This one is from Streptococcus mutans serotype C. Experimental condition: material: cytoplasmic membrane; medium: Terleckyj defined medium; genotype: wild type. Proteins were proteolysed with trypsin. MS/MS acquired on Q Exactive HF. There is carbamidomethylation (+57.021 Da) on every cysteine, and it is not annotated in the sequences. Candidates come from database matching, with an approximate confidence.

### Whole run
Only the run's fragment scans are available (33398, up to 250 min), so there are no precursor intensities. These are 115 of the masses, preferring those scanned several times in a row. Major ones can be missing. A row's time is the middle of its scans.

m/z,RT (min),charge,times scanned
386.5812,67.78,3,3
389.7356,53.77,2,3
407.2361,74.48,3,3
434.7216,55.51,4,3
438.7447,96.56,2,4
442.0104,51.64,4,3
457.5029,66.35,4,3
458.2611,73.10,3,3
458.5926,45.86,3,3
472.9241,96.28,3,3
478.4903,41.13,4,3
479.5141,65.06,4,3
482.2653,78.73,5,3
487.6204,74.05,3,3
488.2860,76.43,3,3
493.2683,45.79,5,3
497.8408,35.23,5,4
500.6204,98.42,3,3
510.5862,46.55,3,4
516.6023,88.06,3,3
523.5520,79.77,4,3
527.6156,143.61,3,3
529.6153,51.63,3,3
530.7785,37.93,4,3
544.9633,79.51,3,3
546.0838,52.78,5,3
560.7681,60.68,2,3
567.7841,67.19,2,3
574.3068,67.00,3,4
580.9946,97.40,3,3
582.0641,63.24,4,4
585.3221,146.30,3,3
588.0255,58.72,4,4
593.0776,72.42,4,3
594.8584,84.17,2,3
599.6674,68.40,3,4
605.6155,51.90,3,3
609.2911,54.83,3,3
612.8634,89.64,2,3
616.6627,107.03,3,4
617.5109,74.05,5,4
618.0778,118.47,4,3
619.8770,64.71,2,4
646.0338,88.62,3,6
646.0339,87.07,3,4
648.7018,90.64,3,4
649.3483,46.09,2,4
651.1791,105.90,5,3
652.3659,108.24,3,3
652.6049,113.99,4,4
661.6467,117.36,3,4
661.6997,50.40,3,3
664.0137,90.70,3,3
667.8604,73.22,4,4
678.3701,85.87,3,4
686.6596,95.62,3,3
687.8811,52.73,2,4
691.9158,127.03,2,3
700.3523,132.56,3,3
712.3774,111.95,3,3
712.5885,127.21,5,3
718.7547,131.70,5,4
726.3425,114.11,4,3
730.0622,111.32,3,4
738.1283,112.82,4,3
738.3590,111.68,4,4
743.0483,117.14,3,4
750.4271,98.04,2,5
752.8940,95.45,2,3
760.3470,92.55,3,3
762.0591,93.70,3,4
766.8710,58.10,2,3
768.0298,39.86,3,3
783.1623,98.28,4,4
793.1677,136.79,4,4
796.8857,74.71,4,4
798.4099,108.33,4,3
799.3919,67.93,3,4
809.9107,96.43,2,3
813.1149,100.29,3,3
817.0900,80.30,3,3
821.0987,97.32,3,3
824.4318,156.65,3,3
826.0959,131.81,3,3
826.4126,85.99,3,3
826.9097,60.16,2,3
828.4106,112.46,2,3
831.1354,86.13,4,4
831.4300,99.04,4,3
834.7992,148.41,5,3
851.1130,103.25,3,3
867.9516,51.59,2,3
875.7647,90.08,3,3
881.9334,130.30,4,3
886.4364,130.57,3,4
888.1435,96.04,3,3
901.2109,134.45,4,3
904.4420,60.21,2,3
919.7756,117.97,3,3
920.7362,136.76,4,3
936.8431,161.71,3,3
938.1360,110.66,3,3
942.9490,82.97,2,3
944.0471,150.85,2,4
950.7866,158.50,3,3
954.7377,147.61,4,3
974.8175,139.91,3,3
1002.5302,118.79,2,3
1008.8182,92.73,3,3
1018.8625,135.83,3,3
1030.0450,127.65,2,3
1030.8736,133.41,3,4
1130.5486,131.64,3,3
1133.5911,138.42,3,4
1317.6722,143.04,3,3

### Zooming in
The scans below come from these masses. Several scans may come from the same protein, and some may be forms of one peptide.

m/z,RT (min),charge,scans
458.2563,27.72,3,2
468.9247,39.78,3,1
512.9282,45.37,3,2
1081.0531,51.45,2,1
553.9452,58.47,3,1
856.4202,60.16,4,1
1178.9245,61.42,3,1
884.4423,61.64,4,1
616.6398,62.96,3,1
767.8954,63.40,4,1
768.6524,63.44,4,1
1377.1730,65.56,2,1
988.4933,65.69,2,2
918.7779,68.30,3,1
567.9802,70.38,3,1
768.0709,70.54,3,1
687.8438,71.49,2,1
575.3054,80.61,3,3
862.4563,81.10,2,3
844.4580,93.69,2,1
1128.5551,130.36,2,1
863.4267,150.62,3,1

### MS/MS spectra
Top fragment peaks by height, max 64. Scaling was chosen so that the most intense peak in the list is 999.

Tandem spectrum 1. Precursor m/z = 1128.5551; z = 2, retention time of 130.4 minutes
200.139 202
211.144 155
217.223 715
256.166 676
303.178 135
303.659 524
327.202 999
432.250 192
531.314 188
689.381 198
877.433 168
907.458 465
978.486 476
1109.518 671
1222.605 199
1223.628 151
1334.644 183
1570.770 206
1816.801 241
Proposed sequence: AALAIMDSNFIMASMGTVVGEK
How sure: almost certain
From: Acetyl-coenzyme A carboxylase carboxyl transferase subunit beta (accD, Q8DSP0)
Identified fragments:
200.139 202 ?
211.144 155 ?
217.223 715 ?
256.166 676 b3
303.178 135 ?
303.659 524 ?
327.202 999 b4
432.250 192 y4
531.314 188 y5
689.381 198 y7
877.433 168 ?
907.458 465 y9
978.486 476 y10
1109.518 671 y11
1222.605 199 y12
1223.628 151 ?
1334.644 183 ?
1570.770 206 y15
1816.801 241 y17

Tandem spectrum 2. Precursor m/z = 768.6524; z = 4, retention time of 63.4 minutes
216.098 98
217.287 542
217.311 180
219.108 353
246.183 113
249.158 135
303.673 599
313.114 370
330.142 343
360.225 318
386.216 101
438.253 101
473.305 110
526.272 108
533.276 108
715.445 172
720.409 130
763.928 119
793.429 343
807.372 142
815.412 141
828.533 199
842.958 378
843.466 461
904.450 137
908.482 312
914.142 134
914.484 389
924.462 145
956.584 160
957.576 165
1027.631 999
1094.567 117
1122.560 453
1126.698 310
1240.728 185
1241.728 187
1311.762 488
Proposed sequence: SNQPPSRGGLGAMMGTSQANVAQINKLNVK picked at isotope +3
How sure: almost certain
From: ABC transporter permease (IGS65_002785, A0AAX1K4W8)
Identified fragments:
216.098 98 internal SQ
217.287 542 ?
217.311 180 ?
219.108 353 ?
246.183 113 y2
249.158 135 ?
303.673 599 ?
313.114 370 b3-17
330.142 343 b3
360.225 318 y3
386.216 101 ?
438.253 101 ?
473.305 110 y4
526.272 108 b11(2+)
533.276 108 ?
715.445 172 y6
720.409 130 y13(2+)
763.928 119 y14(2+)
793.429 343 ?
807.372 142 b8-17
815.412 141 ?
828.533 199 y7
842.958 378 y16(2+)
843.466 461 y16(2+) isotope
904.450 137 ?
908.482 312 y17(2+)
914.142 134 ?
914.484 389 ?
924.462 145 ?
956.584 160 y8
957.576 165 ?
1027.631 999 y9
1094.567 117 y21(2+)
1122.560 453 b12
1126.698 310 y10
1240.728 185 y11
1241.728 187 y11 isotope
1311.762 488 y12

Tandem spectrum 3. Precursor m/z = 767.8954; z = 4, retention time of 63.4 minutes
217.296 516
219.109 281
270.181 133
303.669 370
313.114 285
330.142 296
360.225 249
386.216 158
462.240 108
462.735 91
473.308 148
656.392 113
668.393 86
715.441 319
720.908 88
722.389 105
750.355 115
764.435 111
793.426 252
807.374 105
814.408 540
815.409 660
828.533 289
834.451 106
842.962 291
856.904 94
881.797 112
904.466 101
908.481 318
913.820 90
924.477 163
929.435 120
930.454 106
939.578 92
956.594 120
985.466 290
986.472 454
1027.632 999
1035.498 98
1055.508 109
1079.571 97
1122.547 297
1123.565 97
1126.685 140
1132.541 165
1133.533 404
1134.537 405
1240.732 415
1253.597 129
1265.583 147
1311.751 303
Proposed sequence: SNQPPSRGGLGAMMGTSQANVAQINKLNVK
How sure: highly likely
From: ABC transporter permease (IGS65_002785, A0AAX1K4W8)
Identified fragments:
217.296 516 ?
219.109 281 ?
270.181 133 ?
303.669 370 ?
313.114 285 b3-17
330.142 296 b3
360.225 249 y3
386.216 158 ?
462.240 108 ?
462.735 91 ?
473.308 148 y4
656.392 113 y12(2+)
668.393 86 ?
715.441 319 y6
720.908 88 ?
722.389 105 ?
750.355 115 b7-17
764.435 111 ?
793.426 252 ?
807.374 105 b8-17
814.408 540 ?
815.409 660 ?
828.533 289 y7
834.451 106 y16-17(2+)
842.962 291 y16(2+)
856.904 94 ?
881.797 112 ?
904.466 101 ?
908.481 318 y17(2+)
913.820 90 y27(3+)
924.477 163 ?
929.435 120 ?
930.454 106 ?
939.578 92 y8-17
956.594 120 y8
985.466 290 ?
986.472 454 ?
1027.632 999 y9
1035.498 98 ?
1055.508 109 ?
1079.571 97 ?
1122.547 297 b12
1123.565 97 ?
1126.685 140 y10
1132.541 165 ?
1133.533 404 ?
1134.537 405 ?
1240.732 415 y11
1253.597 129 b13
1265.583 147 ?
1311.751 303 y12
Apparently also in the isolation window: VGIMFGNPETTPGGR/2 at m/z 766.88, with 270.181 (b3), 386.216 (y4), 814.408 (y8), 985.466 (y10), 1132.541 (y11)

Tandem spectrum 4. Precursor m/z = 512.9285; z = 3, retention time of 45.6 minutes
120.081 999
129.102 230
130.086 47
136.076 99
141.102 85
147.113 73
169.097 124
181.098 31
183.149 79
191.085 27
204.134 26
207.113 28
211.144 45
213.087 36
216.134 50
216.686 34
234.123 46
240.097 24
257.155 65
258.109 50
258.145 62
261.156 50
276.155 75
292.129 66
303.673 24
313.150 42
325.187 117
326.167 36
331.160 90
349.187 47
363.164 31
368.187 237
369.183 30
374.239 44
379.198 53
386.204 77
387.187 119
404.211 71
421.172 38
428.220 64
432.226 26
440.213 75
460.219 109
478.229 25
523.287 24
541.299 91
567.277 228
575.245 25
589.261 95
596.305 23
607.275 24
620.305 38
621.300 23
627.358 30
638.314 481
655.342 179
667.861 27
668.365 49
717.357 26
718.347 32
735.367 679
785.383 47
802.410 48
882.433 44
Proposed sequence: SKDPLNFPAYQEK
How sure: almost certain
From: Acetyl-coenzyme A carboxylase carboxyl transferase subunit beta (accD, Q8DSP0)
Identified fragments:
120.081 999 F immonium
129.102 230 y1-18
130.086 47 y1-17
136.076 99 Y immonium
141.102 85 internal PA-28
147.113 73 y1
169.097 124 internal PA
181.098 31 ?
183.149 79 internal PL-28
191.085 27 ?
204.134 26 ?
207.113 28 ?
211.144 45 internal PL
213.087 36 internal DP
216.134 50 b2
216.686 34 ?
234.123 46 ?
240.097 24 internal QE-18
257.155 65 ?
258.109 50 internal QE
258.145 62 y2-18
261.156 50 ?
276.155 75 y2
292.129 66 internal YQ
303.673 24 ?
313.150 42 b3-18
325.187 117 internal PLN
326.167 36 ?
331.160 90 b3
349.187 47 ?
363.164 31 internal AYQ
368.187 237 y6(2+)
369.183 30 ?
374.239 44 ?
379.198 53 ?
386.204 77 y3-18
387.187 119 y3-17
404.211 71 y3
421.172 38 internal YQE
428.220 64 ?
432.226 26 ?
440.213 75 internal DPLN
460.219 109 internal PAYQ
478.229 25 ?
523.287 24 b5-18
541.299 91 b5
567.277 228 y4
575.245 25 ?
589.261 95 internal PAYQE
596.305 23 ?
607.275 24 ?
620.305 38 y5-18
621.300 23 ?
627.358 30 ?
638.314 481 y5
655.342 179 b6
667.861 27 ?
668.365 49 ?
717.357 26 y6-18
718.347 32 y6-17
735.367 679 y6
785.383 47 b7-17
802.410 48 b7
882.433 44 y7

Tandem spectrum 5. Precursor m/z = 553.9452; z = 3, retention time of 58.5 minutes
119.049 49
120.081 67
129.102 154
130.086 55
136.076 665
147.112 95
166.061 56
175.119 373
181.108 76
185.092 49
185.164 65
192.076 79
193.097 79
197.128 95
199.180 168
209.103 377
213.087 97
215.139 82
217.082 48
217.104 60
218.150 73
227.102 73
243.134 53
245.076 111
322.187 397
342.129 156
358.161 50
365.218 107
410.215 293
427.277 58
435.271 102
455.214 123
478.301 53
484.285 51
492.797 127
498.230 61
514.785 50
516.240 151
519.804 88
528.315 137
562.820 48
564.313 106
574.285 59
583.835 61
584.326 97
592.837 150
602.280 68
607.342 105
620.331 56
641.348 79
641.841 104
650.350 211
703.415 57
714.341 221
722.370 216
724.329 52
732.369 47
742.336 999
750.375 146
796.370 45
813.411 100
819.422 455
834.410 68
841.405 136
Proposed sequence: ERETPEVPDELFAK
How sure: almost certain
From: Acetyl-coenzyme A carboxylase carboxyl transferase subunit beta (accD, Q8DSP0)
Identified fragments:
119.049 49 ?
120.081 67 F immonium
129.102 154 y1-18
130.086 55 y1-17
136.076 665 ?
147.112 95 y1
166.061 56 ?
175.119 373 ?
181.108 76 ?
185.092 49 ?
185.164 65 ?
192.076 79 ?
193.097 79 ?
197.128 95 ?
199.180 168 ?
209.103 377 ?
213.087 97 ?
215.139 82 ?
217.082 48 ?
217.104 60 ?
218.150 73 y2
227.102 73 ?
243.134 53 ?
245.076 111 ?
322.187 397 ?
342.129 156 internal PDE
358.161 50 internal DEL
365.218 107 y3
410.215 293 y7(2+)
427.277 58 ?
435.271 102 ?
455.214 123 internal PDEL
478.301 53 y4
484.285 51 ?
492.797 127 ?
498.230 61 b4-18
514.785 50 ?
516.240 151 b4
519.804 88 ?
528.315 137 ?
562.820 48 ?
564.313 106 ?
574.285 59 ?
583.835 61 ?
584.326 97 ?
592.837 150 ?
602.280 68 internal PDELF
607.342 105 y5
620.331 56 ?
641.348 79 ?
641.841 104 ?
650.350 211 ?
703.415 57 ?
714.341 221 a6
722.370 216 y6
724.329 52 b6-18
732.369 47 ?
742.336 999 b6
750.375 146 ?
796.370 45 ?
813.411 100 a7
819.422 455 y7
834.410 68 ?
841.405 136 b7
Apparently also in the isolation window: AHLIEEGYDEAMGVRPLRR/4 at m/z 553.79, with 175.119 (y1), 209.103 (b2), 322.187 (b3), 435.271 (b4), 564.313 (b5), 750.375 (b7)

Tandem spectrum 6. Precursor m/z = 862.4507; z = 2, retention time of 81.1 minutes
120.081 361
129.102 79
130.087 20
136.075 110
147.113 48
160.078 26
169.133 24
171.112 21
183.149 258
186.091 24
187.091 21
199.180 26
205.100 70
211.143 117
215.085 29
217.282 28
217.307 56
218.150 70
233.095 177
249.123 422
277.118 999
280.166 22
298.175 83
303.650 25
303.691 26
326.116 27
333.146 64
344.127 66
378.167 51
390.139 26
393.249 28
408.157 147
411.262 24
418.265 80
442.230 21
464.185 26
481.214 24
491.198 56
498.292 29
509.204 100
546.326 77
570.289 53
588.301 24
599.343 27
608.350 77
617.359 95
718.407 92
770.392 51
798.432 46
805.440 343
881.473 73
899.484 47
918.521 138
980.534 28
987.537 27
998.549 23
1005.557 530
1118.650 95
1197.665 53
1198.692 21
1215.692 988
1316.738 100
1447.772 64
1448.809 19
Proposed sequence: FEMTPISLSTAQTVAK
How sure: almost certain
From: ABC transporter permease (IGS65_002785, A0AAX1K4W8)
Identified fragments:
120.081 361 F immonium
129.102 79 y1-18
130.087 20 y1-17
136.075 110 ?
147.113 48 y1
160.078 26 ?
169.133 24 ?
171.112 21 internal VA
183.149 258 internal PI-28
186.091 24 ?
187.091 21 ?
199.180 26 ?
205.100 70 internal MT-28
211.143 117 internal PI
215.085 29 internal MT-18
217.282 28 ?
217.307 56 ?
218.150 70 y2
233.095 177 internal MT
249.123 422 a2
277.118 999 b2
280.166 22 internal PIS-18
298.175 83 internal PIS
303.650 25 ?
303.691 26 ?
326.116 27 ?
333.146 64 ?
344.127 66 ?
378.167 51 ?
390.139 26 ?
393.249 28 ?
408.157 147 b3
411.262 24 internal PISL
418.265 80 y4
442.230 21 ?
464.185 26 ?
481.214 24 a4
491.198 56 b4-18
498.292 29 internal PISLS
509.204 100 b4
546.326 77 y5
570.289 53 ?
588.301 24 ?
599.343 27 internal PISLST
608.350 77 y12(2+)
617.359 95 y6
718.407 92 y7
770.392 51 ?
798.432 46 ?
805.440 343 y8
881.473 73 ?
899.484 47 ?
918.521 138 y9
980.534 28 ?
987.537 27 y10-18
998.549 23 ?
1005.557 530 y10
1118.650 95 ?
1197.665 53 ?
1198.692 21 ?
1215.692 988 y12
1316.738 100 y13
1447.772 64 y14
1448.809 19 ?

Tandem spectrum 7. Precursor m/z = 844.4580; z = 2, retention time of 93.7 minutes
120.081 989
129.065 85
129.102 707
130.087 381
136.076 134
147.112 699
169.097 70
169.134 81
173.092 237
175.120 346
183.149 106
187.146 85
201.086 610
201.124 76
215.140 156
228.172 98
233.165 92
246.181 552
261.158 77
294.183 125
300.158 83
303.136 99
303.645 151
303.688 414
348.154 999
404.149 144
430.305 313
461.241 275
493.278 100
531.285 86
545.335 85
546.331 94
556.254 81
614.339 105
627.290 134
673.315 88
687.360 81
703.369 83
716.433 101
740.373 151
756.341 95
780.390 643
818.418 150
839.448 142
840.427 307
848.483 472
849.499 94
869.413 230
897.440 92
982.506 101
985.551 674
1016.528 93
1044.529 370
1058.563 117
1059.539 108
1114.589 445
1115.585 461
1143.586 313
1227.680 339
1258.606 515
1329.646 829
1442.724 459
Proposed sequence: AEFLLEHGFVDAIVK
How sure: almost certain
From: Acetyl-coenzyme A carboxylase carboxyl transferase subunit beta (accD, Q8DSP0)
Identified fragments:
120.081 989 F immonium
129.065 85 ?
129.102 707 y1-18
130.087 381 y1-17
136.076 134 ?
147.112 699 y1
169.097 70 ?
169.134 81 ?
173.092 237 a2
175.120 346 ?
183.149 106 ?
187.146 85 ?
201.086 610 b2
201.124 76 ?
215.140 156 ?
228.172 98 y2-18
233.165 92 internal FL-28
246.181 552 y2
261.158 77 internal FL
294.183 125 ?
300.158 83 internal DAI
303.136 99 ?
303.645 151 ?
303.688 414 ?
348.154 999 b3
404.149 144 ?
430.305 313 y4
461.241 275 b4
493.278 100 y9(2+)
531.285 86 ?
545.335 85 y5
546.331 94 ?
556.254 81 ?
614.339 105 y11(2+)
627.290 134 ?
673.315 88 ?
687.360 81 ?
703.369 83 b6
716.433 101 ?
740.373 151 ?
756.341 95 ?
780.390 643 ?
818.418 150 ?
839.448 142 ?
840.427 307 b7
848.483 472 y8
849.499 94 ?
869.413 230 ?
897.440 92 b8
982.506 101 ?
985.551 674 y9
1016.528 93 ?
1044.529 370 b9
1058.563 117 ?
1059.539 108 ?
1114.589 445 y10
1115.585 461 a10
1143.586 313 b10
1227.680 339 y11
1258.606 515 b11
1329.646 829 b12
1442.724 459 b13

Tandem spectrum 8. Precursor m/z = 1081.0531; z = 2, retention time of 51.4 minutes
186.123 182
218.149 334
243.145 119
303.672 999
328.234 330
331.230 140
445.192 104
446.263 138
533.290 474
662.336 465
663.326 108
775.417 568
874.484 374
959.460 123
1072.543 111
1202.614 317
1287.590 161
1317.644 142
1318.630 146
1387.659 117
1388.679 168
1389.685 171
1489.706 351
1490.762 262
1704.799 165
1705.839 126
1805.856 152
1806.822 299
Proposed sequence: GKGITSQTADNDVVIESDLAK
How sure: almost certain
From: ABC transporter permease (IGS65_002785, A0AAX1K4W8)
Identified fragments:
186.123 182 b2
218.149 334 y2
243.145 119 b3
303.672 999 ?
328.234 330 ?
331.230 140 y3
445.192 104 internal IESD
446.263 138 y4
533.290 474 y5
662.336 465 y6
663.326 108 ?
775.417 568 y7
874.484 374 y8
959.460 123 b10
1072.543 111 parent-17(2+)
1202.614 317 y11
1287.590 161 b13
1317.644 142 y12
1318.630 146 ?
1387.659 117 ?
1388.679 168 y13
1389.685 171 y13 isotope
1489.706 351 y14
1490.762 262 ?
1704.799 165 y16
1705.839 126 ?
1805.856 152 y17
1806.822 299 ?

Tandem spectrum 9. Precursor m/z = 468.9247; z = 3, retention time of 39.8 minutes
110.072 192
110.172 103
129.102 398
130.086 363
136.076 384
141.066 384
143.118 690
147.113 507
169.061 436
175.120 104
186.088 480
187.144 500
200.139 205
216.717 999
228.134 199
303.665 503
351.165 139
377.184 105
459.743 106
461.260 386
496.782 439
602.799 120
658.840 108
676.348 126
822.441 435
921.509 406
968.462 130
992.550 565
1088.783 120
Proposed sequence: ANNLAVGDRFTVK
How sure: highly likely
From: ABC transporter permease (IGS65_002785, A0AAX1K4W8)
Identified fragments:
110.072 192 ?
110.172 103 ?
129.102 398 y1-18
130.086 363 y1-17
136.076 384 ?
141.066 384 ?
143.118 690 ?
147.113 507 y1
169.061 436 b2-17
175.120 104 ?
186.088 480 b2
187.144 500 ?
200.139 205 internal NL-28
216.717 999 ?
228.134 199 internal NL
303.665 503 ?
351.165 139 ?
377.184 105 ?
459.743 106 ?
461.260 386 y8(2+)
496.782 439 y9(2+)
602.799 120 ?
658.840 108 y12-17(2+)
676.348 126 ?
822.441 435 y7
921.509 406 y8
968.462 130 ?
992.550 565 y9
1088.783 120 ?

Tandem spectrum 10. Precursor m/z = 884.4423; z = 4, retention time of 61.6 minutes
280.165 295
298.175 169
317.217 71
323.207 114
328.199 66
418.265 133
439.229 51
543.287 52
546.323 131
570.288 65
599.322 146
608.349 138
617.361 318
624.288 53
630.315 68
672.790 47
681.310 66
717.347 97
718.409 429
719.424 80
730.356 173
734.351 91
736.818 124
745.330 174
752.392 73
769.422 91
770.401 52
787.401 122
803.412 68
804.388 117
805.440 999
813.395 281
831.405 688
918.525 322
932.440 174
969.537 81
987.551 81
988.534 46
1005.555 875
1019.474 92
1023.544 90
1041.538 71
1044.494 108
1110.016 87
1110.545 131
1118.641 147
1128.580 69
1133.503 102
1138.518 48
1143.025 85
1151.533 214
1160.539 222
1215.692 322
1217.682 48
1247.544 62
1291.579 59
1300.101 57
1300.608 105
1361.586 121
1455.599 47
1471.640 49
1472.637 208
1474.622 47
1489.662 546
Compared with scan 6, the neutral mass is about 1810.85 Da heavier. Shared peaks include that scan's y5, y6, y7, y8, y9, y10, y12 and y12(2+).
Proposed sequence: KAQQSSSSQSNNNQPPKFEMTPISLSTAQTVAK
How sure: almost certain
From: ABC transporter permease (IGS65_002785, A0AAX1K4W8)
Identified fragments:
280.165 295 internal PIS-18
298.175 169 internal PIS
317.217 71 y3
323.207 114 internal PPK
328.199 66 b3
418.265 133 y4
439.229 51 b4-17
543.287 52 b5
546.323 131 y5
570.288 65 ?
599.322 146 ?
608.349 138 y12(2+)
617.361 318 y6
624.288 53 b12(2+)
630.315 68 b6
672.790 47 b13-17(2+)
681.310 66 b13(2+)
717.347 97 b7
718.409 429 y7
719.424 80 ?
730.356 173 internal PPKFEM
734.351 91 internal PKFEMT
736.818 124 b14-17(2+)
745.330 174 b14(2+)
752.392 73 ?
769.422 91 ?
770.401 52 ?
787.401 122 ?
803.412 68 ?
804.388 117 b8
805.440 999 y8
813.395 281 ?
831.405 688 ?
918.525 322 y9
932.440 174 b9
969.537 81 ?
987.551 81 y10-18
988.534 46 y10-17
1005.555 875 y10
1019.474 92 b10
1023.544 90 y19(2+)
1041.538 71 ?
1044.494 108 b19(2+)
1110.016 87 b20(2+)
1110.545 131 ?
1118.641 147 y11
1128.580 69 ?
1133.503 102 b11
1138.518 48 ?
1143.025 85 ?
1151.533 214 b21-18(2+)
1160.539 222 b21(2+)
1215.692 322 y12
1217.682 48 ?
1247.544 62 b12
1291.579 59 ?
1300.101 57 b24-18(2+)
1300.608 105 b24-17(2+)
1361.586 121 b13
1455.599 47 ?
1471.640 49 b14-18
1472.637 208 b14-17
1474.622 47 ?
1489.662 546 b14

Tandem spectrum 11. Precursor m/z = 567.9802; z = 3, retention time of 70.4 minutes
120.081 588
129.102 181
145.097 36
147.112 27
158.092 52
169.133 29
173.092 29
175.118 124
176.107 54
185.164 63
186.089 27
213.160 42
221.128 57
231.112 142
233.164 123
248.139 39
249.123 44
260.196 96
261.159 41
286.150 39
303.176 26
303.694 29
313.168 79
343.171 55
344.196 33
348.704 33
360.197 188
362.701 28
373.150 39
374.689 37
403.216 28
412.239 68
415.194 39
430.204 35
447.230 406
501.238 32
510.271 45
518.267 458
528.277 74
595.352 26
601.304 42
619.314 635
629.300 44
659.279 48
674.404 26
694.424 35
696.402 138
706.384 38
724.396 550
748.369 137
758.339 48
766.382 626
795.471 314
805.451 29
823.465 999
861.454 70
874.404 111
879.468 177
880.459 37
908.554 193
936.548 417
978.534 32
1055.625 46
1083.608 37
Proposed sequence: EERLPVVIFTASGGAR
How sure: almost certain
From: Acetyl-coenzyme A carboxylase carboxyl transferase subunit beta (accD, Q8DSP0)
Identified fragments:
120.081 588 F immonium
129.102 181 ?
145.097 36 internal TA-28
147.112 27 ?
158.092 52 y1-17
169.133 29 ?
173.092 29 internal TA
175.118 124 y1
176.107 54 ?
185.164 63 internal VI-28
186.089 27 ?
213.160 42 internal VI
221.128 57 internal FT-28
231.112 142 internal FT-18
233.164 123 internal IF-28
248.139 39 ?
249.123 44 internal FT
260.196 96 ?
261.159 41 internal IF
286.150 39 y3-17
303.176 26 y3
303.694 29 ?
313.168 79 b5(2+)
343.171 55 y4-17
344.196 33 ?
348.704 33 ?
360.197 188 y4
362.701 28 b6(2+)
373.150 39 ?
374.689 37 y8-18(2+)
403.216 28 ?
412.239 68 b7(2+)
415.194 39 b3
430.204 35 y5-17
447.230 406 y5
501.238 32 y6-17
510.271 45 b4-18
518.267 458 y6
528.277 74 b4
595.352 26 ?
601.304 42 y7-18
619.314 635 y7
629.300 44 ?
659.279 48 ?
674.404 26 ?
694.424 35 ?
696.402 138 a6
706.384 38 b6-18
724.396 550 b6
748.369 137 y8-18
758.339 48 ?
766.382 626 y8
795.471 314 a7
805.451 29 b7-18
823.465 999 b7
861.454 70 y9-18
874.404 111 ?
879.468 177 y9
880.459 37 ?
908.554 193 a8
936.548 417 b8
978.534 32 y10
1055.625 46 a9
1083.608 37 b9

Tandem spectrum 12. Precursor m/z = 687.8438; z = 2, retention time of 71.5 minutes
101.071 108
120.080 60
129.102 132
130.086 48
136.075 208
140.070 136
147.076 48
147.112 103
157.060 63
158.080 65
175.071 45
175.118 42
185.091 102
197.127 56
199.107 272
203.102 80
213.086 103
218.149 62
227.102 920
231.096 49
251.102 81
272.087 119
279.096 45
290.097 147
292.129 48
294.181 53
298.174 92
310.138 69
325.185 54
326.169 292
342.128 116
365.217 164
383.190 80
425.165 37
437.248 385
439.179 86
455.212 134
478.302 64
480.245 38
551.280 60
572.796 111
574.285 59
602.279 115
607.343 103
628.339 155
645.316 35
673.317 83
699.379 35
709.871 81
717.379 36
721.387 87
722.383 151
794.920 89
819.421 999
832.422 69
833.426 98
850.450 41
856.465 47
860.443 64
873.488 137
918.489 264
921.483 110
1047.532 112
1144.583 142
Relative to scan 5, this peptide measures about 285.14 Da lighter. The peaks in common include that scan's y1, y2, y3, y4, y5 and y7. Moved by the same mass: that scan's b4 to 231.096 (b2 here).
Proposed sequence: ETPEVPDELFAK
How sure: almost certain
From: Acetyl-coenzyme A carboxylase carboxyl transferase subunit beta (accD, Q8DSP0)
Identified fragments:
101.071 108 ?
120.080 60 F immonium
129.102 132 y1-18
130.086 48 y1-17
136.075 208 ?
140.070 136 ?
147.076 48 ?
147.112 103 y1
157.060 63 ?
158.080 65 ?
175.071 45 ?
175.118 42 ?
185.091 102 ?
197.127 56 ?
199.107 272 ?
203.102 80 a2
213.086 103 b2-18
218.149 62 y2
227.102 920 ?
231.096 49 b2
251.102 81 ?
272.087 119 ?
279.096 45 ?
290.097 147 ?
292.129 48 ?
294.181 53 ?
298.174 92 ?
310.138 69 b3-18
325.185 54 ?
326.169 292 internal PEV
342.128 116 internal PDE
365.217 164 y3
383.190 80 ?
425.165 37 ?
437.248 385 ?
439.179 86 b4-18
455.212 134 internal PDEL
478.302 64 y4
480.245 38 ?
551.280 60 ?
572.796 111 y10(2+)
574.285 59 ?
602.279 115 internal PDELF
607.343 103 y5
628.339 155 ?
645.316 35 ?
673.317 83 internal PDELFA
699.379 35 ?
709.871 81 ?
717.379 36 ?
721.387 87 ?
722.383 151 ?
794.920 89 ?
819.421 999 y7
832.422 69 ?
833.426 98 ?
850.450 41 ?
856.465 47 ?
860.443 64 ?
873.488 137 ?
918.489 264 y8
921.483 110 ?
1047.532 112 y9
1144.583 142 y10
Apparently also in the isolation window: SSDYAQGIADAFK/2 at m/z 686.82, with 175.071 (b2), 290.097 (b3), 294.181 (y2), 480.245 (y4), 551.280 (y5), 721.387 (y7)

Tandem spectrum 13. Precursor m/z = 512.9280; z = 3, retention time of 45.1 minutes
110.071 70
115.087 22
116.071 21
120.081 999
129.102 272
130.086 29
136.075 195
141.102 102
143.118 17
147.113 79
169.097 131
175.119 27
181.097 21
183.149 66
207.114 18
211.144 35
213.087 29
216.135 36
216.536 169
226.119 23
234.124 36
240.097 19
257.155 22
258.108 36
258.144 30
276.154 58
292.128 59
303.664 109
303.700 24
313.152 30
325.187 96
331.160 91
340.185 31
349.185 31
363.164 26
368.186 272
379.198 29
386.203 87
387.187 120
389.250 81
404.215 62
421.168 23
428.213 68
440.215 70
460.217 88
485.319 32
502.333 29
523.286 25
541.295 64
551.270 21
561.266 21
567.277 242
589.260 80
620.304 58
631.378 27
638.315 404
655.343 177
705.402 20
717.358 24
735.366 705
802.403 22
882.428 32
Same precursor as scan 4. The peaks in common include that scan's y1, y2, y3, y4, y5, y6, y6(2+) and y7.
Proposed sequence: SKDPLNFPAYQEK
How sure: almost certain
From: Acetyl-coenzyme A carboxylase carboxyl transferase subunit beta (accD, Q8DSP0)
Identified fragments:
110.071 70 ?
115.087 22 ?
116.071 21 ?
120.081 999 F immonium
129.102 272 y1-18
130.086 29 y1-17
136.075 195 Y immonium
141.102 102 internal PA-28
143.118 17 ?
147.113 79 y1
169.097 131 internal PA
175.119 27 ?
181.097 21 ?
183.149 66 internal PL-28
207.114 18 ?
211.144 35 internal PL
213.087 29 internal DP
216.135 36 b2
216.536 169 ?
226.119 23 ?
234.124 36 ?
240.097 19 internal QE-18
257.155 22 ?
258.108 36 internal QE
258.144 30 y2-18
276.154 58 y2
292.128 59 internal YQ
303.664 109 ?
303.700 24 ?
313.152 30 b3-18
325.187 96 internal PLN
331.160 91 b3
340.185 31 ?
349.185 31 ?
363.164 26 internal AYQ
368.186 272 y6(2+)
379.198 29 ?
386.203 87 y3-18
387.187 120 y3-17
389.250 81 ?
404.215 62 y3
421.168 23 internal YQE
428.213 68 b4
440.215 70 internal DPLN
460.217 88 internal PAYQ
485.319 32 ?
502.333 29 ?
523.286 25 b5-18
541.295 64 b5
551.270 21 ?
561.266 21 ?
567.277 242 y4
589.260 80 internal PAYQE
620.304 58 y5-18
631.378 27 ?
638.315 404 y5
655.343 177 b6
705.402 20 ?
717.358 24 y6-18
735.366 705 y6
802.403 22 b7
882.428 32 y7

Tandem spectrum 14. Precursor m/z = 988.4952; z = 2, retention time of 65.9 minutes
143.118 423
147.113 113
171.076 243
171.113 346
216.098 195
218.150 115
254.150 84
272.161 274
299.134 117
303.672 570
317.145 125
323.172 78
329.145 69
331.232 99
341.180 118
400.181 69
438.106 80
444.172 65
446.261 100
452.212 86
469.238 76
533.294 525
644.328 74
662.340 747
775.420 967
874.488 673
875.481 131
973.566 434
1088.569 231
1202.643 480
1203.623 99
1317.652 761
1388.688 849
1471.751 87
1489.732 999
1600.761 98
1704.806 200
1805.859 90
Relative to scan 8, this peptide measures about 185.12 Da lighter. Recurring here: that scan's y6, y7, y8, y12, y13, y14, y16 and y17.
Proposed sequence: GITSQTADNDVVIESDLAK
How sure: almost certain
From: ABC transporter permease (IGS65_002785, A0AAX1K4W8)
Identified fragments:
143.118 423 a2
147.113 113 y1
171.076 243 ?
171.113 346 b2
216.098 195 internal SQ
218.150 115 y2
254.150 84 b3-18
272.161 274 b3
299.134 117 internal TSQ-18
303.672 570 ?
317.145 125 internal TSQ
323.172 78 ?
329.145 69 internal NDV
331.232 99 y3
341.180 118 b4-18
400.181 69 ?
438.106 80 ?
444.172 65 internal DNDV
446.261 100 y4
452.212 86 ?
469.238 76 b5-18
533.294 525 y5
644.328 74 y6-18
662.340 747 y6
775.420 967 y7
874.488 673 y8
875.481 131 ?
973.566 434 y9
1088.569 231 y10
1202.643 480 y11
1203.623 99 ?
1317.652 761 y12
1388.688 849 y13
1471.751 87 y14-18
1489.732 999 y14
1600.761 98 y15-17
1704.806 200 y16
1805.859 90 y17

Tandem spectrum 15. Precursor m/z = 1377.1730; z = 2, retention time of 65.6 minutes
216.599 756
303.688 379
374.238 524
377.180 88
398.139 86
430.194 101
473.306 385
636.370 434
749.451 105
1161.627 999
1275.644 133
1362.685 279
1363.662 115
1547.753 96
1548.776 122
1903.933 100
Proposed sequence: SSSSVTSSQLQNNASNPSNNLYVNLK
How sure: highly likely
From: ABC transporter permease (IGS65_002785, A0AAX1K4W8)
Identified fragments:
216.599 756 ?
303.688 379 ?
374.238 524 y3
377.180 88 internal YVN
398.139 86 ?
430.194 101 b5-18
473.306 385 y4
636.370 434 y5
749.451 105 y6
1161.627 999 y10
1275.644 133 y11
1362.685 279 y12
1363.662 115 ?
1547.753 96 y14
1548.776 122 ?
1903.933 100 ?

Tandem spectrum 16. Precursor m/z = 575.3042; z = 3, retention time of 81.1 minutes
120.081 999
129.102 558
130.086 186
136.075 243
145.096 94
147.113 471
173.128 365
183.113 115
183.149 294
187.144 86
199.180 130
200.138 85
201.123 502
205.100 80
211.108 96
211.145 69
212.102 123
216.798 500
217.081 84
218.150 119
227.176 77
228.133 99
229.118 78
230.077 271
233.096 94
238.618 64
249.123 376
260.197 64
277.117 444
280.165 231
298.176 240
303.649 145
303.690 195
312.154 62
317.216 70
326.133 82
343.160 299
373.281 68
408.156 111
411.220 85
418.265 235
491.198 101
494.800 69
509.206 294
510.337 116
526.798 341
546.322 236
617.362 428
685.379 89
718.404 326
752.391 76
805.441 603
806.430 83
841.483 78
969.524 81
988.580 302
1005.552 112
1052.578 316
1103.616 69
Same neutral mass as scan 6, at another charge and at about the same time. Recurring here: scan 6's y1, y2, y4, y5, y6, y7, y8 and y10.
Proposed sequence: FEMTPISLSTAQTVAK
How sure: almost certain
From: ABC transporter permease (IGS65_002785, A0AAX1K4W8)
Identified fragments:
120.081 999 F immonium
129.102 558 y1-18
130.086 186 y1-17
136.075 243 ?
145.096 94 ?
147.113 471 y1
173.128 365 ?
183.113 115 ?
183.149 294 internal PI-28
187.144 86 ?
199.180 130 ?
200.138 85 y2-18
201.123 502 y2-17
205.100 80 internal MT-28
211.108 96 ?
211.145 69 internal PI
212.102 123 ?
216.798 500 ?
217.081 84 ?
218.150 119 y2
227.176 77 ?
228.133 99 ?
229.118 78 ?
230.077 271 ?
233.096 94 internal MT
238.618 64 ?
249.123 376 a2
260.197 64 ?
277.117 444 b2
280.165 231 internal PIS-18
298.176 240 internal PIS
303.649 145 ?
303.690 195 ?
312.154 62 ?
317.216 70 y3
326.133 82 ?
343.160 299 ?
373.281 68 ?
408.156 111 b3
411.220 85 ?
418.265 235 y4
491.198 101 b4-18
494.800 69 ?
509.206 294 b4
510.337 116 ?
526.798 341 ?
546.322 236 y5
617.362 428 y6
685.379 89 ?
718.404 326 y7
752.391 76 ?
805.441 603 y8
806.430 83 ?
841.483 78 ?
969.524 81 ?
988.580 302 ?
1005.552 112 y10
1052.578 316 ?
1103.616 69 ?

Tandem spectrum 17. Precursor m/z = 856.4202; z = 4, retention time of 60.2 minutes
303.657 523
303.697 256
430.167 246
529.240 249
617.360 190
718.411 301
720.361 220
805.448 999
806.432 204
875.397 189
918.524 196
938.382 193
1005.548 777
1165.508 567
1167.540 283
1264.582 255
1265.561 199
Relative to scan 10, the neutral mass is about 112.09 Da lighter. Shared peaks include scan 10's y6, y7, y8, y9 and y10.
Proposed sequence: AQQSSSSQSNNNQPPKFEM(+15.99)TPISLSTAQTVAK
How sure: about even
From: ABC transporter permease (IGS65_002785, A0AAX1K4W8), if the peptide is right
Identified fragments:
303.657 523 ?
303.697 256 ?
430.167 246 internal SNNN
529.240 249 ?
617.360 190 y6
718.411 301 y7
720.361 220 ?
805.448 999 y8
806.432 204 ?
875.397 189 ?
918.524 196 y9
938.382 193 ?
1005.548 777 y10
1165.508 567 ?
1167.540 283 ?
1264.582 255 ?
1265.561 199 ?

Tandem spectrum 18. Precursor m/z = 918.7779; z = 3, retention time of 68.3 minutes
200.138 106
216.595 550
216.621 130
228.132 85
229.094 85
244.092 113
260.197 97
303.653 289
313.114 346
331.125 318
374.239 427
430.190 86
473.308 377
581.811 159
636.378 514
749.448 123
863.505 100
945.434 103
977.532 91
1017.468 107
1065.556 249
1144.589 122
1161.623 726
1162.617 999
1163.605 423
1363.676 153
Against scan 15, this peptide measures about 0.98 Da heavier. Shared peaks include scan 15's y3, y4, y5 and y6. Moved by the same mass: that scan's y10 to 1162.617, y12 to 1363.676.
Proposed sequence: SSSSVTSSQLQNNASNPSN(+0.98)NLYVNLK
How sure: more likely than not
Close rivals: SSSSVTSSQLQNNASNPSNN(+0.98)LYVNLK [less likely]
The site of the modification is ambiguous.
From: ABC transporter permease (IGS65_002785, A0AAX1K4W8)
Identified fragments for the leading candidate:
200.138 106 internal NL-28
216.595 550 ?
216.621 130 ?
228.132 85 internal NL
229.094 85 internal NN
244.092 113 b3-18
260.197 97 y2
303.653 289 ?
313.114 346 ?
331.125 318 b4-18
374.239 427 y3
430.190 86 b5-18
473.308 377 y4
581.811 159 y10(2+)
636.378 514 y5
749.448 123 y6
863.505 100 y7
945.434 103 ?
977.532 91 ?
1017.468 107 ?
1065.556 249 y9
1144.589 122 y10-18
1161.623 726 ?
1162.617 999 y10
1163.605 423 ?
1363.676 153 y12

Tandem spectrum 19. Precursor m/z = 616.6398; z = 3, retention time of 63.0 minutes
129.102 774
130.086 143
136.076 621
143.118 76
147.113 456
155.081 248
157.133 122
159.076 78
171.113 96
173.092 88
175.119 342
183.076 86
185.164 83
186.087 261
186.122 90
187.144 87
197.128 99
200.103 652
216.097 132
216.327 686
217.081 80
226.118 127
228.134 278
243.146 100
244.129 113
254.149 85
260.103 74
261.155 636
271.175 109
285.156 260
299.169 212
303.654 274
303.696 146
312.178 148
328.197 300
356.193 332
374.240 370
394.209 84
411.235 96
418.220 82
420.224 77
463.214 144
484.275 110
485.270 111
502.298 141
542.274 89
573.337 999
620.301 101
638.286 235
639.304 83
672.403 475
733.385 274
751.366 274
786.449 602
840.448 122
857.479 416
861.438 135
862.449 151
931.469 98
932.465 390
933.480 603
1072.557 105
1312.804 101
Proposed sequence: GGLGAMMGTSQANVAQINK
How sure: almost certain
From: ABC transporter permease (IGS65_002785, A0AAX1K4W8)
Identified fragments:
129.102 774 y1-18
130.086 143 y1-17
136.076 621 ?
143.118 76 ?
147.113 456 y1
155.081 248 ?
157.133 122 ?
159.076 78 ?
171.113 96 ?
173.092 88 ?
175.119 342 ?
183.076 86 ?
185.164 83 ?
186.087 261 ?
186.122 90 ?
187.144 87 ?
197.128 99 ?
200.103 652 ?
216.097 132 ?
216.327 686 ?
217.081 80 ?
226.118 127 ?
228.134 278 b3
243.146 100 y2-18
244.129 113 y2-17
254.149 85 ?
260.103 74 ?
261.155 636 y2
271.175 109 ?
285.156 260 b4
299.169 212 internal VAQ
303.654 274 ?
303.696 146 ?
312.178 148 ?
328.197 300 a5
356.193 332 b5
374.240 370 y3
394.209 84 ?
411.235 96 ?
418.220 82 ?
420.224 77 ?
463.214 144 ?
484.275 110 ?
485.270 111 y4-17
502.298 141 y4
542.274 89 ?
573.337 999 y5
620.301 101 ?
638.286 235 ?
639.304 83 ?
672.403 475 y6
733.385 274 ?
751.366 274 ?
786.449 602 y7
840.448 122 ?
857.479 416 y8
861.438 135 ?
862.449 151 ?
931.469 98 ?
932.465 390 ?
933.480 603 ?
1072.557 105 ?
1312.804 101 ?

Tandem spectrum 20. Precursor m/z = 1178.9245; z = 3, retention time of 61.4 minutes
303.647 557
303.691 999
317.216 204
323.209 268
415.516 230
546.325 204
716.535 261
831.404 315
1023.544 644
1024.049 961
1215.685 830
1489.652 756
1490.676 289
Same neutral mass as scan 10, in a different charge state and at about the same time. The peaks in common include scan 10's b14, y3, y5, y12 and y19(2+).
Proposed sequence: KAQQSSSSQSNNNQPPKFEMTPISLSTAQTVAK
How sure: about even
From: ABC transporter permease (IGS65_002785, A0AAX1K4W8), if the peptide is right
Identified fragments:
303.647 557 ?
303.691 999 ?
317.216 204 y3
323.209 268 ?
415.516 230 ?
546.325 204 y5
716.535 261 ?
831.404 315 ?
1023.544 644 y19(2+)
1024.049 961 y19(2+) isotope
1215.685 830 y12
1489.652 756 b14
1490.676 289 ?

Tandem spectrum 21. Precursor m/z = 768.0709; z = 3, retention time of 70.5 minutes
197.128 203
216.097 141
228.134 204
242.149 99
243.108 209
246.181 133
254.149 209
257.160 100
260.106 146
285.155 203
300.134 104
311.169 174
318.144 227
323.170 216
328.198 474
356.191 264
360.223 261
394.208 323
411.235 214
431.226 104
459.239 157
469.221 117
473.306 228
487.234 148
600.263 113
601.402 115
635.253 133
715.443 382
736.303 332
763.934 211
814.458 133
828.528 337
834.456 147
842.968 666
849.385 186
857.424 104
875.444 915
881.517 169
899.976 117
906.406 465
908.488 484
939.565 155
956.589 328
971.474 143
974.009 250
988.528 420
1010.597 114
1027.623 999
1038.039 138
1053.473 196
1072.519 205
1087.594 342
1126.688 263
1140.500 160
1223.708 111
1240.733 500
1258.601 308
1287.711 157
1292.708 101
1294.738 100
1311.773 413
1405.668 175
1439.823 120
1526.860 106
Compared with scan 19, the neutral mass is about 454.29 Da heavier. The peaks in common include that scan's b3, b4 and b5. Moved by the same mass: that scan's y1 to 601.402 (y5 here), y2 to 715.443 (y6 here), y3 to 828.528 (y7 here), y4 to 956.589 (y8 here), y5 to 1027.623 (y9 here).
Proposed sequence: GGLGAMMGTSQANVAQINKLNVK
How sure: almost certain
From: ABC transporter permease (IGS65_002785, A0AAX1K4W8)
Identified fragments:
197.128 203 ?
216.097 141 internal SQ
228.134 204 b3
242.149 99 internal QI
243.108 209 ?
246.181 133 y2
254.149 209 ?
257.160 100 a4
260.106 146 internal GAM
285.155 203 b4
300.134 104 ?
311.169 174 ?
318.144 227 ?
323.170 216 ?
328.198 474 a5
356.191 264 b5
360.223 261 y3
394.208 323 ?
411.235 214 ?
431.226 104 ?
459.239 157 a6
469.221 117 b6-18
473.306 228 y4
487.234 148 b6
600.263 113 b7-18
601.402 115 y5
635.253 133 ?
715.443 382 y6
736.303 332 ?
763.934 211 y14(2+)
814.458 133 y15(2+)
828.528 337 y7
834.456 147 y16-17(2+)
842.968 666 y16(2+)
849.385 186 ?
857.424 104 ?
875.444 915 ?
881.517 169 ?
899.976 117 y17-17(2+)
906.406 465 ?
908.488 484 y17(2+)
939.565 155 y8-17
956.589 328 y8
971.474 143 ?
974.009 250 y18(2+)
988.528 420 ?
1010.597 114 y9-17
1027.623 999 y9
1038.039 138 y20(2+)
1053.473 196 ?
1072.519 205 ?
1087.594 342 ?
1126.688 263 y10
1140.500 160 ?
1223.708 111 y11-17
1240.733 500 y11
1258.601 308 ?
1287.711 157 ?
1292.708 101 ?
1294.738 100 y12-17
1311.773 413 y12
1405.668 175 ?
1439.823 120 y13
1526.860 106 y14
Apparently also in the isolation window: FTSIVLPNSTSIEK/2 at m/z 768.42, with 875.444 (y8), 988.528 (y9), 1087.594 (y10), 1287.711 (y12)

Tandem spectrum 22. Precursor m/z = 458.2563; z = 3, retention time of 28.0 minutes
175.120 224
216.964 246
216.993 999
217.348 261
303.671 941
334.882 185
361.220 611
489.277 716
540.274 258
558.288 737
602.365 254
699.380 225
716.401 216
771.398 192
Proposed sequence: KEAGATVNLQVSR
How sure: almost certain
From: ABC transporter permease (IGS65_002785, A0AAX1K4W8)
Identified fragments:
175.120 224 y1
216.964 246 ?
216.993 999 ?
217.348 261 ?
303.671 941 ?
334.882 185 ?
361.220 611 y3
489.277 716 y4
540.274 258 b6-18
558.288 737 b6
602.365 254 y5
699.380 225 y6-17
716.401 216 y6
771.398 192 b8

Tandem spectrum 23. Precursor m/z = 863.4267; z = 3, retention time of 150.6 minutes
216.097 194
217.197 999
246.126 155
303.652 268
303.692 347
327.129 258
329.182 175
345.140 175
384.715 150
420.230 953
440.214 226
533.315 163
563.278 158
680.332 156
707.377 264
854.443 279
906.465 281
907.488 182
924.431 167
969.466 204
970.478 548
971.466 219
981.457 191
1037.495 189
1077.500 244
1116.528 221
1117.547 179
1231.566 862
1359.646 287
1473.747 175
Proposed sequence: GIESQLIEDMLKDFDFSSICIK
How sure: highly likely
From: Regulatory protein RecX (recX, Q8DSK2)
Identified fragments:
216.097 194 internal SQ
217.197 999 ?
246.126 155 ?
303.652 268 ?
303.692 347 ?
327.129 258 internal ESQ-18
329.182 175 internal SQL
345.140 175 internal ESQ
384.715 150 ?
420.230 953 y3
440.214 226 ?
533.315 163 y4
563.278 158 ?
680.332 156 y11(2+)
707.377 264 y6
854.443 279 y7
906.465 281 ?
907.488 182 ?
924.431 167 y15(2+)
969.466 204 y8
970.478 548 ?
971.466 219 ?
981.457 191 ?
1037.495 189 ?
1077.500 244 ?
1116.528 221 b10
1117.547 179 ?
1231.566 862 y10
1359.646 287 y11
1473.747 175 ?

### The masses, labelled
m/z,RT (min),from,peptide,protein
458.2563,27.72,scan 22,KEAGATVNLQVSR,ABC transporter permease (A0AAX1K4W8)
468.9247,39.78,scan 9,ANNLAVGDRFTVK,ABC transporter permease (A0AAX1K4W8)
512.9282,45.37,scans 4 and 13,SKDPLNFPAYQEK,accD
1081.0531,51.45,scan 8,GKGITSQTADNDVVIESDLAK,ABC transporter permease (A0AAX1K4W8)
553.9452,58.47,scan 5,ERETPEVPDELFAK,accD
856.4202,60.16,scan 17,AQQSSSSQSNNNQPPKFEM(+15.99)TPISLSTAQTVAK (uncertain),"ABC transporter permease (A0AAX1K4W8), if the peptide is right"
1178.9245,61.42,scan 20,KAQQSSSSQSNNNQPPKFEMTPISLSTAQTVAK (uncertain),"ABC transporter permease (A0AAX1K4W8), if the peptide is right"
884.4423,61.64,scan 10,KAQQSSSSQSNNNQPPKFEMTPISLSTAQTVAK,ABC transporter permease (A0AAX1K4W8)
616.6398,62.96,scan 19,GGLGAMMGTSQANVAQINK,ABC transporter permease (A0AAX1K4W8)
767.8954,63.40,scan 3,SNQPPSRGGLGAMMGTSQANVAQINKLNVK,ABC transporter permease (A0AAX1K4W8)
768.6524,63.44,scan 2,SNQPPSRGGLGAMMGTSQANVAQINKLNVK picked at isotope +3,ABC transporter permease (A0AAX1K4W8)
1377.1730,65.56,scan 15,SSSSVTSSQLQNNASNPSNNLYVNLK,ABC transporter permease (A0AAX1K4W8)
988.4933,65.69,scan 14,GITSQTADNDVVIESDLAK,ABC transporter permease (A0AAX1K4W8)
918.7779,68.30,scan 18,SSSSVTSSQLQNNASNPSN(+0.98)NLYVNLK (site uncertain),ABC transporter permease (A0AAX1K4W8)
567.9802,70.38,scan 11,EERLPVVIFTASGGAR,accD
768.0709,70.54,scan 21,GGLGAMMGTSQANVAQINKLNVK,ABC transporter permease (A0AAX1K4W8)
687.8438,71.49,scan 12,ETPEVPDELFAK,accD
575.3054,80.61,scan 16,FEMTPISLSTAQTVAK,ABC transporter permease (A0AAX1K4W8)
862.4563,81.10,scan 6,FEMTPISLSTAQTVAK,ABC transporter permease (A0AAX1K4W8)
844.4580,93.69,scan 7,AEFLLEHGFVDAIVK,accD
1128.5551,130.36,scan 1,AALAIMDSNFIMASMGTVVGEK,accD
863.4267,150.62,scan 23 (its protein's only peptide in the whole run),GIESQLIEDMLKDFDFSSICIK,recX (rests on one peptide)

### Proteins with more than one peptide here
- Scans 1, 4, 5, 7, 11, 12 and 13: 6 peptides of Acetyl-coenzyme A carboxylase carboxyl transferase subunit beta (accD, Q8DSP0). These scans cover residues 24-37, 89-101, 127-148, 158-173 and 255-269 of its 288 residues.
- Scans 2, 3, 6, 8, 9, 10, 14, 15, 16, 18, 19, 21 and 22: 10 peptides of ABC transporter permease (IGS65_002785, A0AAX1K4W8). These scans cover residues 51-63, 69-101, 182-215, 237-262 and 433-462 of its 502 residues. Scans 17 and 20 may belong here too.